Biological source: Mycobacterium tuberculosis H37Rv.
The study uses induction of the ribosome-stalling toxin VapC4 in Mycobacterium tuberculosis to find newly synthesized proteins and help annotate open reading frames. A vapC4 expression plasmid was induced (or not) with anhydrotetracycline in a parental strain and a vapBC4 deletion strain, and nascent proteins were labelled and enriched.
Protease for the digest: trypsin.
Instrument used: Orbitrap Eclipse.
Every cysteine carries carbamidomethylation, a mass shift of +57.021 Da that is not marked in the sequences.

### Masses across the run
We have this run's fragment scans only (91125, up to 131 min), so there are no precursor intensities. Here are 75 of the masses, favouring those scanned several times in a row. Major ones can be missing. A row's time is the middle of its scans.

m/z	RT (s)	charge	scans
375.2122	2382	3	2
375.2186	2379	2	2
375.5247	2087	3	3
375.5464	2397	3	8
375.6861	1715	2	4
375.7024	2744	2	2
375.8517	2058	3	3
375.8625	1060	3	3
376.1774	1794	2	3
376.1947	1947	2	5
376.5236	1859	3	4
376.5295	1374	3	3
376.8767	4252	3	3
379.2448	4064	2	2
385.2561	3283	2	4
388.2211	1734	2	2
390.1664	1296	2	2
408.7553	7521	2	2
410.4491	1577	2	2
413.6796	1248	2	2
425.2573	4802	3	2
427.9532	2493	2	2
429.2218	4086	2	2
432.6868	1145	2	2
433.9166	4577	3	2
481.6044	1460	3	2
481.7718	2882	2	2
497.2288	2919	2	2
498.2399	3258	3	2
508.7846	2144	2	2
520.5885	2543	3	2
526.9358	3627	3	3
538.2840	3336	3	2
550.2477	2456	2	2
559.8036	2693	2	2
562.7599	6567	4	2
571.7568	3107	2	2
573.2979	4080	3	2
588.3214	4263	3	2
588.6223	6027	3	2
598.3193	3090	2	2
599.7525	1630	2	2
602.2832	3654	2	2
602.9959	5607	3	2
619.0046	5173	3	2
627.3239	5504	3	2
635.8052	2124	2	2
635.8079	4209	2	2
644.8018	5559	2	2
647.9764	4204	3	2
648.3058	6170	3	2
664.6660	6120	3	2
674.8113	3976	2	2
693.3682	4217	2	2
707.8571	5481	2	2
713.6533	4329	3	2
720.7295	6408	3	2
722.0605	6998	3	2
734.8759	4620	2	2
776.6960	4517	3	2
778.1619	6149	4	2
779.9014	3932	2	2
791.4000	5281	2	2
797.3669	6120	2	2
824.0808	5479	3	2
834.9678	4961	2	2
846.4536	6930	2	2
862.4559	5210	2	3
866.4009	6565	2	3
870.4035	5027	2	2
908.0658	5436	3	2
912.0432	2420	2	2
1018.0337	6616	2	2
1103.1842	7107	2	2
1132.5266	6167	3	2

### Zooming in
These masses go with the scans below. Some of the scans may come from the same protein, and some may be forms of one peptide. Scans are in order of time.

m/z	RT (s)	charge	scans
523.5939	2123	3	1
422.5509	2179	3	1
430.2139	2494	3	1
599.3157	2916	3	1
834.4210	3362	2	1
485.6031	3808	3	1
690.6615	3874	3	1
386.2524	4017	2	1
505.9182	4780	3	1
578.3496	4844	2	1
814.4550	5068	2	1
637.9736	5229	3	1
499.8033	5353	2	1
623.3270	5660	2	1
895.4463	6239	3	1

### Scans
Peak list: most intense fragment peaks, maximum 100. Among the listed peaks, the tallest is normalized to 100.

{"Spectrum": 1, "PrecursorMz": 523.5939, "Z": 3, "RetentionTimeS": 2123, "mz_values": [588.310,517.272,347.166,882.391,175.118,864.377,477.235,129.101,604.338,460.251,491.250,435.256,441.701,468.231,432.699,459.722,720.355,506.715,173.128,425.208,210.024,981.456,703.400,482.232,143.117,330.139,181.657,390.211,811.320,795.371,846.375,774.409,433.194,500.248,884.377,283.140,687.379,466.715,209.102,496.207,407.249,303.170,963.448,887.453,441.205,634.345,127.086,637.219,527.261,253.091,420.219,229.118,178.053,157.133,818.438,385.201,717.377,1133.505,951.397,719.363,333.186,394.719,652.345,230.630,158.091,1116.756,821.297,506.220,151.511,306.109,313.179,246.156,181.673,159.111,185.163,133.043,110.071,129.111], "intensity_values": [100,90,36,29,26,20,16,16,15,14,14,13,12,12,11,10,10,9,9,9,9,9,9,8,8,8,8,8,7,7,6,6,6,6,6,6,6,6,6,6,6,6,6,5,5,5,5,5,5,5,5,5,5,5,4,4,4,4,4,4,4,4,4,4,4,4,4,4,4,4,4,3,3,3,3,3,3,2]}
Possible peptides:
- VKAHDEDSVAGIGDR, probability 98%
Source protein: Small ribosomal subunit protein uS17 (rpsQ, P9WH51)
Ion assignments:
- y(1), 175.118
- y(3), 347.166
- y(4), 460.251
- y(4)^2, 230.630
- y(5), 517.272
- y(6), 588.310
- y(7), 687.379
- y(8), 774.409
- y(11), 1133.505
- b(8), 882.391
- b(8)^2, 441.701
- b(9), 981.456
- y(1)-17, 158.091
- y(3)-17, 330.139
- y(5)-17, 500.248
- b(8)-18, 864.377
- b(8)-18^2, 432.699
- b(9)-18, 963.448
- b(9)-18^2, 482.232
- int. AH, 209.102
- int. HD, 253.091
- imm(H), 110.071

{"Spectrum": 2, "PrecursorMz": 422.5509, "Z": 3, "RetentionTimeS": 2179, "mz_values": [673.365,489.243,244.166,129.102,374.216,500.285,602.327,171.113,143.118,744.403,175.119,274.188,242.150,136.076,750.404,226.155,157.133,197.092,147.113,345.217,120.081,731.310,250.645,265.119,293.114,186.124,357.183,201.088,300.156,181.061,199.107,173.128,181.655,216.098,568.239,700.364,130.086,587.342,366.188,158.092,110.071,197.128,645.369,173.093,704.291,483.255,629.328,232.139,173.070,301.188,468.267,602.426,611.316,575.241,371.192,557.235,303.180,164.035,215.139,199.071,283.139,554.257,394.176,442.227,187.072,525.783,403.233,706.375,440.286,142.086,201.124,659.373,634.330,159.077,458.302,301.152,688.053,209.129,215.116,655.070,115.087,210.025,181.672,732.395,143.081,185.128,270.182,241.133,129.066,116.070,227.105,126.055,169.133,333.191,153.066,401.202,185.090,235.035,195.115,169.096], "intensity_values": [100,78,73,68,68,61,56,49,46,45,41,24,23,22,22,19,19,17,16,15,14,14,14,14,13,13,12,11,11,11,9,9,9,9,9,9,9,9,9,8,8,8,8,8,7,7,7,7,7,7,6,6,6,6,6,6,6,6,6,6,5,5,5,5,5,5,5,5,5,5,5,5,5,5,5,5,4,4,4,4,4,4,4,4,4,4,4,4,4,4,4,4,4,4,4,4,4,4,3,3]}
Possible peptides:
- SQDGKYELTPK, probability 90%
Source protein: Conserved protein (Rv0854, I6X9Y7)
Ion assignments:
- y(1), 147.113
- y(2), 244.166
- y(3), 345.217
- y(4), 458.302
- y(5), 587.342
- y(6), 750.404
- y(8)^2, 468.267
- y(9)^2, 525.783
- b(2), 216.098
- y(1)-18, 129.102
- y(1)-17, 130.086
- y(2)-18, 226.155
- y(4)-18, 440.286
- y(6)-18, 732.395
- b(2)-17, 199.071
- imm(Y), 136.076

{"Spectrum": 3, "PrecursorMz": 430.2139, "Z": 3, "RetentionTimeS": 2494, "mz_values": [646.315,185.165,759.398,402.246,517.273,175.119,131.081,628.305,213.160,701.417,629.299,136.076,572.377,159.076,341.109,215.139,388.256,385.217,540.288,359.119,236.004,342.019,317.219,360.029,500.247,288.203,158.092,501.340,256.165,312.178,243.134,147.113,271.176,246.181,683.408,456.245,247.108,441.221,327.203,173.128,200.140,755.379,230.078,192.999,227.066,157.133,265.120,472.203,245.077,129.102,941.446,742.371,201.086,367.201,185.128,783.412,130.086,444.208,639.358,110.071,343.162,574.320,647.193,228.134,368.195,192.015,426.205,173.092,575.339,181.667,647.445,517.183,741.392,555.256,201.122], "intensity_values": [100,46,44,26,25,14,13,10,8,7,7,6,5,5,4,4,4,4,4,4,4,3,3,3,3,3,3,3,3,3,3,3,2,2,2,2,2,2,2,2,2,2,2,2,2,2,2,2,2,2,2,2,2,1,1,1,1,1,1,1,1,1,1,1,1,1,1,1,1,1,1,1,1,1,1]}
Possible peptides:
- IAYGESIENHR, probability 90%
Source protein: Conserved protein (Rv1867, P95148)
Ion assignments:
- y(1), 175.119
- y(2), 312.178
- y(4), 555.256
- y(6), 755.379
- y(8), 941.446
- b(2), 185.128
- y(1)-17, 158.092
- a(2), 157.133
- imm(H), 110.071
- imm(Y), 136.076
Likely also present: SAEALAAVK (2+), giving y(1) 147.113, b(2) 159.076, y(2) 246.181, y(3) 317.219, y(4) 388.256, y(5) 501.340, y(6) 572.377, y(7) 701.417

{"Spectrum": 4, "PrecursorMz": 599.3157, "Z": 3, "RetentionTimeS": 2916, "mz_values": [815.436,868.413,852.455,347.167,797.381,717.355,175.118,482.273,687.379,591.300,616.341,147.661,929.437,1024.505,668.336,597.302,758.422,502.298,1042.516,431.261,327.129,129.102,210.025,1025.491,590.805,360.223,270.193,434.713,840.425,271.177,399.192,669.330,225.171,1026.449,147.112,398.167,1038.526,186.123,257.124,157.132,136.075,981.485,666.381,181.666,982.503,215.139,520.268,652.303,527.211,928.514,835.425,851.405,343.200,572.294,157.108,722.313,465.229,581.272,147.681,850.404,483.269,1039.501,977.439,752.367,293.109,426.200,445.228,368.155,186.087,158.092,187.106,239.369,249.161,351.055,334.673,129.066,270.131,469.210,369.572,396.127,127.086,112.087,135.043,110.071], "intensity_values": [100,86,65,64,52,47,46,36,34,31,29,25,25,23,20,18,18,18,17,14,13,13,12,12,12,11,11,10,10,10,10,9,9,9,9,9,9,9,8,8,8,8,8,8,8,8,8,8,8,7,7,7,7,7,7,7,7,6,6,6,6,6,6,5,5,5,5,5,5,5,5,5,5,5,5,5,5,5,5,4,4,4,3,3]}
Possible peptides:
- KAAPNDAEAIGAANAANVK, probability 99%
Source protein: Small ribosomal subunit protein uS17 (rpsQ, P9WH51)
Ion assignments:
- y(1), 147.112
- y(3), 360.223
- y(4), 431.261
- y(5), 502.298
- y(6), 616.341
- y(7), 687.379
- y(8), 758.422
- y(9), 815.436
- y(10), 928.514
- b(3), 271.177
- b(5), 482.273
- b(6), 597.302
- b(7), 668.336
- b(7)^2, 334.673
- b(8), 797.381
- b(8)^2, 399.192
- b(9), 868.413
- b(9)^2, 434.713
- b(10), 981.485
- b(11), 1038.526
- b(13)^2, 590.805
- y(1)-18, 129.102
- y(3)-17, 343.200
- b(3)-18^2, 127.086
- b(9)-18, 850.404
- b(9)-17^2, 426.200
- a(9), 840.425
- int. GA, 129.066
- int. AN-28, 158.092
- int. AN, 186.087
- int. AAN, 257.124
- int. PND, 327.129
- int. APND, 398.167
- int. PNDAE, 527.211
Likely also present: RLPDALADGDR (2+), giving y(1) 175.118, b(2) 270.193, y(3) 347.167, y(7) 717.355, b(8) 852.455, y(9) 929.437, b(10) 1024.505, y(10) 1042.516

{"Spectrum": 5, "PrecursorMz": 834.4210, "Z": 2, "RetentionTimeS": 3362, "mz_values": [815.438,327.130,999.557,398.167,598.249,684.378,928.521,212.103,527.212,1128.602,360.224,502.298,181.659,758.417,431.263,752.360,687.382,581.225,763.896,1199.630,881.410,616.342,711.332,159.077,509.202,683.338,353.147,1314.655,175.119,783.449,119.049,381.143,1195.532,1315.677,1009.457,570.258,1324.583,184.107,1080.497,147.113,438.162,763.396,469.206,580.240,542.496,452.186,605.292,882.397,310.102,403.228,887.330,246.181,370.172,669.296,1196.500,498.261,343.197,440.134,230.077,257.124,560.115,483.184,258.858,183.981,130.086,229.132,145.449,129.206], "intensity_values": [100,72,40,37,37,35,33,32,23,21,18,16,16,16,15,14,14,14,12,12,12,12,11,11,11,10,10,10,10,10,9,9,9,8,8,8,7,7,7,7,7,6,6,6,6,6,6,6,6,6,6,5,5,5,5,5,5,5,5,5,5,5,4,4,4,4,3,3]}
Against scan 4, the neutral mass is about 128.10 Da lighter. Shared peaks include that scan's y(3), y(4), y(5), y(6), y(7), y(8), y(9) and y(10). Moved by the same mass: scan 4's b(6) to 469.206 (b(5) here).
Possible peptides:
- AAPNDAEAIGAANAANVK, probability 99%
Source protein: Small ribosomal subunit protein uS17 (rpsQ, P9WH51)
Ion assignments:
- y(1), 147.113
- y(2), 246.181
- y(3), 360.224
- y(4), 431.263
- y(5), 502.298
- y(6), 616.342
- y(7), 687.382
- y(8), 758.417
- y(9), 815.438
- y(10), 928.521
- y(11), 999.557
- y(12), 1128.602
- y(13), 1199.630
- y(14), 1314.655
- b(5), 469.206
- y(1)-17, 130.086
- y(3)-17, 343.197
- int. AAN, 257.124
- int. PND, 327.130
- int. APND, 398.167
- int. PNDAE, 527.212
- int. PNDAEA, 598.249

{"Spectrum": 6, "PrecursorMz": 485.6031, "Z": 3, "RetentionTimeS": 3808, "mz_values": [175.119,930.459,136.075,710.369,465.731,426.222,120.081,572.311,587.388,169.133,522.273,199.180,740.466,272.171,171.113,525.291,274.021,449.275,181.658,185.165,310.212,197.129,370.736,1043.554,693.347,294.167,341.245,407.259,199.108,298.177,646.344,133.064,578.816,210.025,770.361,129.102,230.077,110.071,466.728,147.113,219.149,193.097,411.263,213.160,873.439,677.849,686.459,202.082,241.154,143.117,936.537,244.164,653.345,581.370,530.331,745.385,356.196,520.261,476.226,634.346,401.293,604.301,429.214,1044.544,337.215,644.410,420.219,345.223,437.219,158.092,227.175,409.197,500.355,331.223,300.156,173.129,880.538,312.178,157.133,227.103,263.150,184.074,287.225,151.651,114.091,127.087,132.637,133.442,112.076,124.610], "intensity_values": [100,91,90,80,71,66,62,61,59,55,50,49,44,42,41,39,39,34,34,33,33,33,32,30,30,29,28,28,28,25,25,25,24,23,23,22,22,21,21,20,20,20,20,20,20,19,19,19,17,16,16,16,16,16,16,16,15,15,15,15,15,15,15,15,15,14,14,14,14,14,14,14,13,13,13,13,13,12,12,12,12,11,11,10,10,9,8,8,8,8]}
Possible peptides:
- TPVLIGYGQVNHR with an M+1 precursor, probability 99%
Source protein: Conserved protein (Rv1867, P95148)
Ion assignments:
- y(1), 175.119
- y(2), 312.178
- y(3), 426.222
- y(4), 525.291
- y(4)^2, 263.150
- y(5), 653.345
- y(6), 710.369
- y(7), 873.439
- y(7)^2, 437.219
- y(8), 930.459
- y(8)^2, 465.731
- y(9), 1043.554
- y(9)^2, 522.273
- y(10)^2, 578.816
- b(2), 199.108
- b(3), 298.177
- b(4), 411.263
- b(6), 581.370
- y(1)-17, 158.092
- y(2)-18, 294.167
- y(3)-17, 409.197
- y(6)-17, 693.347
- a(2), 171.113
- int. PVL, 310.212
- imm(H), 110.071
- imm(Y), 136.075

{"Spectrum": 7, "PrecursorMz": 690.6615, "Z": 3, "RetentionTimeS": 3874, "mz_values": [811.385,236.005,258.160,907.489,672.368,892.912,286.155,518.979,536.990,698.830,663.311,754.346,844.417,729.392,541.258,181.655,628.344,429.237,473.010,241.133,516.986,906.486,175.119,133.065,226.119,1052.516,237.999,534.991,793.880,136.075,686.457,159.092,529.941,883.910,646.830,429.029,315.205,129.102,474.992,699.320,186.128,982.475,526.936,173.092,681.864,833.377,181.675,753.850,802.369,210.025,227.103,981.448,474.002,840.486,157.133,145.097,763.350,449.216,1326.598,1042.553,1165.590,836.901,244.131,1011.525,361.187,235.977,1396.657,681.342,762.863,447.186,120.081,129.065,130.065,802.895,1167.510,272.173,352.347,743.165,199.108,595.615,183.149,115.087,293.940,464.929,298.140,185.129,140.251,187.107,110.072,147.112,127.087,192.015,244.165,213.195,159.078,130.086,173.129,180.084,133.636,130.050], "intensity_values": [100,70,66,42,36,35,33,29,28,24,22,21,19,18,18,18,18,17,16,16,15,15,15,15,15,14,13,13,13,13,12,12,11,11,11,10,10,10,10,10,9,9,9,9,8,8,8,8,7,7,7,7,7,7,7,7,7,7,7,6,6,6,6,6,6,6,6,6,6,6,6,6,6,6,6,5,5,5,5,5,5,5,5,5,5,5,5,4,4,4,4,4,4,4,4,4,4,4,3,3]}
Possible peptides:
- WVYPQAGTDAHDTPAVADR, probability 99%
Source protein: Conserved protein (Rv1867, P95148)
Ion assignments:
- y(1), 175.119
- y(3), 361.187
- y(6), 628.344
- y(7), 729.392
- y(8), 844.417
- y(10), 1052.516
- y(13)^2, 663.311
- y(14), 1396.657
- y(14)^2, 698.830
- y(15)^2, 762.863
- y(16)^2, 811.385
- y(16)^3, 541.258
- y(17)^2, 892.912
- y(17)^3, 595.615
- b(2), 286.155
- b(3), 449.216
- y(15)-18^2, 753.850
- y(15)-17^2, 754.346
- y(16)-18^2, 802.369
- y(17)-18^2, 883.910
- a(2), 258.160
- imm(H), 110.072
- imm(Y), 136.075
- imm(W), 159.092

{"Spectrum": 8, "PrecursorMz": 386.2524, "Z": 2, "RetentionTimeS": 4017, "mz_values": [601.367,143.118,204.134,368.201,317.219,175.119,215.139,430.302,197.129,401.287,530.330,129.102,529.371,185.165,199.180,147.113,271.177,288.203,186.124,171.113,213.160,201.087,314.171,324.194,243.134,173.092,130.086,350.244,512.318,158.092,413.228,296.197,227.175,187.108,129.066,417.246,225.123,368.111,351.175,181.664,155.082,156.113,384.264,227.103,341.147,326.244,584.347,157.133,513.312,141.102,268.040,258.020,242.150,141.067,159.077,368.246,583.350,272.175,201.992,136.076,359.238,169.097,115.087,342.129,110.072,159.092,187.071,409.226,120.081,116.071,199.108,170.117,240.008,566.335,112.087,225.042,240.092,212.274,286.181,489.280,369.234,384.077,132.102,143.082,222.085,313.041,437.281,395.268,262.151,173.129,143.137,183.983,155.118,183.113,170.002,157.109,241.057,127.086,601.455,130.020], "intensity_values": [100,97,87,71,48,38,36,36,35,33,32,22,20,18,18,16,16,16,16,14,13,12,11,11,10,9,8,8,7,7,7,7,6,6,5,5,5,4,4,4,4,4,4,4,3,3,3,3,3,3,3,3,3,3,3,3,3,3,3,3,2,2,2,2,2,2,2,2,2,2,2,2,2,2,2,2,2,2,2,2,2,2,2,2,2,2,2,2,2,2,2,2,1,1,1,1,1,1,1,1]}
Possible peptides:
- ELVLIGK, probability 98%
Source protein: Uncharacterized protein Rv0647c (Rv0647c, P9WQI1)
Ion assignments:
- y(1), 147.113
- y(2), 204.134
- y(3), 317.219
- y(4), 430.302
- y(5), 529.371
- b(2), 243.134
- y(1)-18, 129.102
- y(1)-17, 130.086
- y(2)-18, 186.124
- y(2)-17, 187.108
- b(2)-18, 225.123
- b(3)-18, 324.194
- a(2), 215.139
- int. LVL, 326.244
Likely also present: GLAEIIR (2+), giving b(2) 171.113, y(1) 175.119, b(3) 242.150, y(2) 288.203, y(3) 401.287, y(4) 530.330, y(5) 601.367

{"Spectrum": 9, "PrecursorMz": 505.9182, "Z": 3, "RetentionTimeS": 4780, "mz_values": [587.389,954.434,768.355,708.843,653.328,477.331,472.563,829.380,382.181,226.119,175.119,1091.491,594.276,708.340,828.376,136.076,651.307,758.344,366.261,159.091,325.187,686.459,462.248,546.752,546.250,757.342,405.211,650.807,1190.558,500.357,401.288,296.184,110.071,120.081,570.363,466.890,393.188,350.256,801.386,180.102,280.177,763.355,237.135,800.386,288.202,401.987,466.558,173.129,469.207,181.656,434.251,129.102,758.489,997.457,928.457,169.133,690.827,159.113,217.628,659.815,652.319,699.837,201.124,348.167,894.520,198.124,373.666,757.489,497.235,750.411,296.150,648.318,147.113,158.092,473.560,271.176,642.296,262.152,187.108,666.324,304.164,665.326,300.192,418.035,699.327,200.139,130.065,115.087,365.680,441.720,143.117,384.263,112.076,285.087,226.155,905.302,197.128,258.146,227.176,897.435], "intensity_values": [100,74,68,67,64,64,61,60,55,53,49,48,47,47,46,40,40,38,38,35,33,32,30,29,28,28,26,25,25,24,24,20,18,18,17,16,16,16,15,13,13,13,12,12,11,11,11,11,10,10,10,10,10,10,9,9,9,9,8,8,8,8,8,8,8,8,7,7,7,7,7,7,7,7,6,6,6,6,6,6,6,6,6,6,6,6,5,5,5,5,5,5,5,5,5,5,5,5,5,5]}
Possible peptides:
- VPQVHWDFTTER with an M+1 precursor, probability 99%
Source protein: Uncharacterized protein Rv0647c (Rv0647c, P9WQI1)
Ion assignments:
- y(1), 175.119
- y(2), 304.164
- y(3), 405.211
- y(5), 653.328
- y(6), 768.355
- y(7), 954.434
- y(8), 1091.491
- y(8)^2, 546.250
- y(9), 1190.558
- y(10)^2, 659.815
- y(11)^2, 708.340
- y(11)^3, 472.563
- b(2), 197.128
- b(3), 325.187
- y(1)-17, 158.092
- y(7)-17^2, 469.207
- y(10)-18^2, 650.807
- y(10)-17^2, 651.307
- y(11)-18^2, 699.327
- a(2), 169.133
- int. PQVH, 462.248
- int. PQVHWD, 763.355
- imm(H), 110.071
- imm(F), 120.081
- imm(W), 159.091
- y(8)^2+i, 546.752
- y(11)^2+i, 708.843

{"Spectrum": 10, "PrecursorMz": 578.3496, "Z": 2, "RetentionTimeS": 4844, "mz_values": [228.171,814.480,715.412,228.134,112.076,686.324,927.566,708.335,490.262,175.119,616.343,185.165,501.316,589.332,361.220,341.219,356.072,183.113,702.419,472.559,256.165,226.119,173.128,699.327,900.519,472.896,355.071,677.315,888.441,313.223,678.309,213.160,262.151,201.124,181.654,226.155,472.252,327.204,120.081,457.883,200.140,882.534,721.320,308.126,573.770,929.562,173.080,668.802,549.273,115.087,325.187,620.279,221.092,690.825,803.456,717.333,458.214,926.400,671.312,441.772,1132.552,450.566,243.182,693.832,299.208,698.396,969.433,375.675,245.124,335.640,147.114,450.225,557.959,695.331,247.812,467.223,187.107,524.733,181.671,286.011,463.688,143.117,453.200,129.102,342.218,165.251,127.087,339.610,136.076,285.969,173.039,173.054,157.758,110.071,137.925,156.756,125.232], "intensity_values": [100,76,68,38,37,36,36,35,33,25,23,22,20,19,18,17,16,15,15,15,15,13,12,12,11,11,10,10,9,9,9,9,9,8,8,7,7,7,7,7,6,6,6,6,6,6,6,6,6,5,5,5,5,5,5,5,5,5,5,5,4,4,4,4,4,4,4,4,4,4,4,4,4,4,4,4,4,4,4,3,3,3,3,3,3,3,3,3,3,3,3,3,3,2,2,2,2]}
Possible peptides: no reliable match
Several fragments fit a peptide of similar m/z: GAVIVVDNVIR (2+), giving y(1) 175.119, b(3) 228.134, b(4) 341.219, y(4) 501.316, y(5) 616.343, y(6) 715.412, y(7) 814.480, y(8) 927.566

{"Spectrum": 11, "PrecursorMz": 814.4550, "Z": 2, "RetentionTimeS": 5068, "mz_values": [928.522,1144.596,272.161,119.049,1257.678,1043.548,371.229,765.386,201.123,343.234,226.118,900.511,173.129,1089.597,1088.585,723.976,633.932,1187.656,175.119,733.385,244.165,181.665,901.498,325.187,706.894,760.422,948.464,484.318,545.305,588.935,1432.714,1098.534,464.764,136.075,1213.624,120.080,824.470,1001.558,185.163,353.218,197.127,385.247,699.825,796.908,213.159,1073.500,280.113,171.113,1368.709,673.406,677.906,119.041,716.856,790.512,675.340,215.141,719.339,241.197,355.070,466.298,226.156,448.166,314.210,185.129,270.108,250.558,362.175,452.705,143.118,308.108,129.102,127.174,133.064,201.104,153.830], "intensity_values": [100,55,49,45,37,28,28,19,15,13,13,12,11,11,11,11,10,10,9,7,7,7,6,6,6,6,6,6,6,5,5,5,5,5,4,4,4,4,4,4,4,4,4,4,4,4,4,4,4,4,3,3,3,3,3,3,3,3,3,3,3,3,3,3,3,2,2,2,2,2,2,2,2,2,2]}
Possible peptides:
- SLAVITDPASVQATVR, probability 99%
Source protein: Conserved protein (Rv1867, P95148)
Ion assignments:
- y(1), 175.119
- y(6), 673.406
- y(9), 928.522
- y(9)^2, 464.764
- y(10), 1043.548
- y(11), 1144.596
- y(12), 1257.678
- b(2), 201.123
- b(3), 272.161
- b(4), 371.229
- b(4)-18, 353.218
- b(5)-18, 466.298
- a(2), 173.129
- a(3), 244.165
- a(4), 343.234
- int. AV-28, 143.118
- int. AV, 171.113
- int. LA, 185.129
- int. VI-28, 185.163
- int. IT-18, 197.127
- int. VI, 213.159
- int. IT, 215.141
- int. VIT, 314.210
- int. AVIT, 385.247

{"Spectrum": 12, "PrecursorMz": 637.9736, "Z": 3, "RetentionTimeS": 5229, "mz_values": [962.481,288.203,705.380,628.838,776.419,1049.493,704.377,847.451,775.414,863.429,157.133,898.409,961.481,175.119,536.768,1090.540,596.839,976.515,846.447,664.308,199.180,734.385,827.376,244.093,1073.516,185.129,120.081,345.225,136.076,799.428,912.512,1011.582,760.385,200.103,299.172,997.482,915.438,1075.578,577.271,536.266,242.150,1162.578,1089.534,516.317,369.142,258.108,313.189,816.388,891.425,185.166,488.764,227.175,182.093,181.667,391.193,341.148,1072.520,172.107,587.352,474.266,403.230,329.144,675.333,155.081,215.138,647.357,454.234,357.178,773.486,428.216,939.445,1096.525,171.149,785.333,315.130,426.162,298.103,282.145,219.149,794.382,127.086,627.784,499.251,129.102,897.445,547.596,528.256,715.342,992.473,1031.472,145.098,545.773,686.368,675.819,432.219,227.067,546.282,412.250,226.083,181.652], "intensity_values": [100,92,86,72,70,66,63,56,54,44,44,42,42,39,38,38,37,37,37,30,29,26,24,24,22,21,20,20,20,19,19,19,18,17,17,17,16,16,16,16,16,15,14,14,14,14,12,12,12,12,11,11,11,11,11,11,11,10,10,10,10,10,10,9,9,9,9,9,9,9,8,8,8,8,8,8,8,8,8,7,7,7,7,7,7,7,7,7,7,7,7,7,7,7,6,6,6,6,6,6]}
Possible peptides:
- TAGITDEQVVAYSWTDR, probability 90%
Source protein: Conserved protein (Rv0854, I6X9Y7)
Ion assignments:
- y(1), 175.119
- y(3), 391.193
- y(4), 577.271
- y(5), 664.308
- y(6), 827.376
- y(7), 898.409
- y(8), 997.482
- y(9), 1096.525
- b(8), 816.388
- b(9), 915.438
- b(2)-18, 155.081
- b(9)-18, 897.445
- a(2), 145.098
- imm(Y), 136.076

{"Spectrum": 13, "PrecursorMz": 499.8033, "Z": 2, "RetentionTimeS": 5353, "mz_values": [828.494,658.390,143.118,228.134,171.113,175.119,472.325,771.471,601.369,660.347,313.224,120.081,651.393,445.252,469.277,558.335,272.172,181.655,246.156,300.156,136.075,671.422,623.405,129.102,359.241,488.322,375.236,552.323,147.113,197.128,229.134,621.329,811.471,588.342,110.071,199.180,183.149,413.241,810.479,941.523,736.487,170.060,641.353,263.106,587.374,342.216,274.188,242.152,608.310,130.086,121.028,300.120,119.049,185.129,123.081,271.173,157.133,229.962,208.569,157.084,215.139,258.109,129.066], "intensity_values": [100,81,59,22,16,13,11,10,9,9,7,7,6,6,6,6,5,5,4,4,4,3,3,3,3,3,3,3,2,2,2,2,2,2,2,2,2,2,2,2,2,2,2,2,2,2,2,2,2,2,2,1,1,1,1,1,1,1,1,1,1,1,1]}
Possible peptides:
- AVGIGELLAR, probability 99%
Source protein: Exodeoxyribonuclease 7 large subunit (xseA, P9WF31)
Ion assignments:
- y(1), 175.119
- y(2), 246.156
- y(3), 359.241
- y(4), 472.325
- y(5), 601.369
- y(6), 658.390
- y(7), 771.471
- y(8), 828.494
- b(2), 171.113
- b(3), 228.134
- y(3)-17, 342.216
- y(8)-18, 810.479
- y(8)-17, 811.471
- a(2), 143.118
- int. LA-28, 157.133
- int. LA, 185.129
- int. IGE, 300.156
- int. IGEL, 413.241

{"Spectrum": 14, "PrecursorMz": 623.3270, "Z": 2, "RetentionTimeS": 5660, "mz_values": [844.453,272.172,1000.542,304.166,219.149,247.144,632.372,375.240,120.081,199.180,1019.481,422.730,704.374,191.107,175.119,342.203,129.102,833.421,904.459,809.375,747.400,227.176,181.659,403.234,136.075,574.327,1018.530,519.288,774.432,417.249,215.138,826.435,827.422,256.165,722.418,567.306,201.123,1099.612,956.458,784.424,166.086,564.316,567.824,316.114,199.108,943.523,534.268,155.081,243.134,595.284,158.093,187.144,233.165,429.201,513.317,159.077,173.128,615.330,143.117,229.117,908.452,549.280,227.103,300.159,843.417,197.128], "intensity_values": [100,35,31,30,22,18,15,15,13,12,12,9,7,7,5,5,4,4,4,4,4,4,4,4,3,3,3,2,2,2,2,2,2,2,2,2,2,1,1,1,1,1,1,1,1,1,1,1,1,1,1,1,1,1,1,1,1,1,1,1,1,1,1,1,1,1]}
Possible peptides:
- LLDAEGLFDPR, probability 99%
Source protein: Exodeoxyribonuclease 7 large subunit (xseA, P9WF31)
Ion assignments:
- y(1), 175.119
- y(2), 272.172
- y(4), 534.268
- y(6), 704.374
- y(7), 833.421
- y(8), 904.459
- y(9), 1019.481
- b(2), 227.176
- b(3), 342.203
- y(1)-17, 158.093
- a(2), 199.180
- int. DAE, 316.114
- int. LDAE, 429.201
- imm(F), 120.081
Likely also present: FVGVPDLSSLGR (2+), giving b(2) 247.144, b(3) 304.166, b(4) 403.234, y(5) 519.288, y(6) 632.372, y(7) 747.400, y(8) 844.453, y(9) 943.523, y(10) 1000.542, y(11) 1099.612

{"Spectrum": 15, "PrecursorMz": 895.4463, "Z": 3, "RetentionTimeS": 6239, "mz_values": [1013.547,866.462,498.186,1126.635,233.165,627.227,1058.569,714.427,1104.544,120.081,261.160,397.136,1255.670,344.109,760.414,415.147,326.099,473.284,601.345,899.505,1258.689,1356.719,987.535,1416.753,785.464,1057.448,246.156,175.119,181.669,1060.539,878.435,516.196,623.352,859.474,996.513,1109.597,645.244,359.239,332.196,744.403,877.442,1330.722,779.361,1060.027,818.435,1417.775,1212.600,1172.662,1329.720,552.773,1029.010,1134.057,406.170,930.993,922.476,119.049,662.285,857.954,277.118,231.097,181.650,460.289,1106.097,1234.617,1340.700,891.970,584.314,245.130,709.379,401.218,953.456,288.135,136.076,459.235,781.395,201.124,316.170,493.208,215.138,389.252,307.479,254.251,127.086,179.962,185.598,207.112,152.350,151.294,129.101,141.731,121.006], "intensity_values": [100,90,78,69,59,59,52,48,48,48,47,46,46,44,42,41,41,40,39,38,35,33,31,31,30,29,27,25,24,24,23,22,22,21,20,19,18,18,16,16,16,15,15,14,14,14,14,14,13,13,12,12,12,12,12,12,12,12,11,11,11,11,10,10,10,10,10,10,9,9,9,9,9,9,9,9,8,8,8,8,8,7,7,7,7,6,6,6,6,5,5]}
Possible peptides:
- LFASFEEEPFASASIAQVHYATLR, probability 99%
Source protein: Uncharacterized protein Rv0647c (Rv0647c, P9WQI1)
Ion assignments:
- y(1), 175.119
- y(3), 389.252
- y(4), 460.289
- y(5), 623.352
- y(6), 760.414
- y(7), 859.474
- y(8), 987.535
- y(9), 1058.569
- y(11), 1258.689
- y(12), 1329.720
- y(13), 1416.753
- y(14)^2, 744.403
- y(16)^2, 866.462
- y(17)^2, 930.993
- y(19)^2, 1060.027
- y(22)^2, 1212.600
- b(2), 261.160
- b(3), 332.196
- y(16)-17^2, 857.954
- y(17)-17^2, 922.476
- b(4)-18, 401.218
- a(2), 233.165
- imm(F), 120.081
- imm(Y), 136.076
- y(12)+i, 1330.722

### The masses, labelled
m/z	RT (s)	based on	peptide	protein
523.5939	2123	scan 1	VKAHDEDSVAGIGDR	rpsQ
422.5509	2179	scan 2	SQDGKYELTPK	Conserved protein (I6X9Y7)
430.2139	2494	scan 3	IAYGESIENHR	Conserved protein (P95148)
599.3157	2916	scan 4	KAAPNDAEAIGAANAANVK	rpsQ
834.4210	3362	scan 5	AAPNDAEAIGAANAANVK	rpsQ
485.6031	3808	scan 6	TPVLIGYGQVNHR with an M+1 precursor	Conserved protein (P95148)
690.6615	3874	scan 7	WVYPQAGTDAHDTPAVADR	Conserved protein (P95148)
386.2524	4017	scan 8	ELVLIGK	Rv0647c
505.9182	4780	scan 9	VPQVHWDFTTER with an M+1 precursor	Rv0647c
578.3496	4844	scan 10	not assigned	-
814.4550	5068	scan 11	SLAVITDPASVQATVR	Conserved protein (P95148)
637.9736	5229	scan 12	TAGITDEQVVAYSWTDR	Conserved protein (I6X9Y7)
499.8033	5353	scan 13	AVGIGELLAR	xseA
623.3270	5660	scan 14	LLDAEGLFDPR	xseA
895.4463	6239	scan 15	LFASFEEEPFASASIAQVHYATLR	Rv0647c

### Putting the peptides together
- Scans 1, 4 and 5: 3 peptides of Small ribosomal subunit protein uS17 (rpsQ, P9WH51). These scans cover residues 24-42 and 96-110 of its 135 residues.
- Scans 2 and 12: 2 peptides of Conserved protein (Rv0854, I6X9Y7). These scans cover residues 58-74 and 88-98 of its 147 residues.
- Scans 3, 6, 7 and 11: 4 peptides of Conserved protein (Rv1867, P95148). These scans cover residues 7-19, 179-189, 268-286 and 460-475 of its 494 residues.
- Scans 8, 9 and 15: 3 peptides of Uncharacterized protein Rv0647c (Rv0647c, P9WQI1). These scans cover residues 159-182, 267-278 and 437-443 of its 488 residues.
- Scans 13 and 14: 2 peptides of Exodeoxyribonuclease 7 large subunit (xseA, P9WF31). These scans cover residues 106-115 and 122-132 of its 415 residues.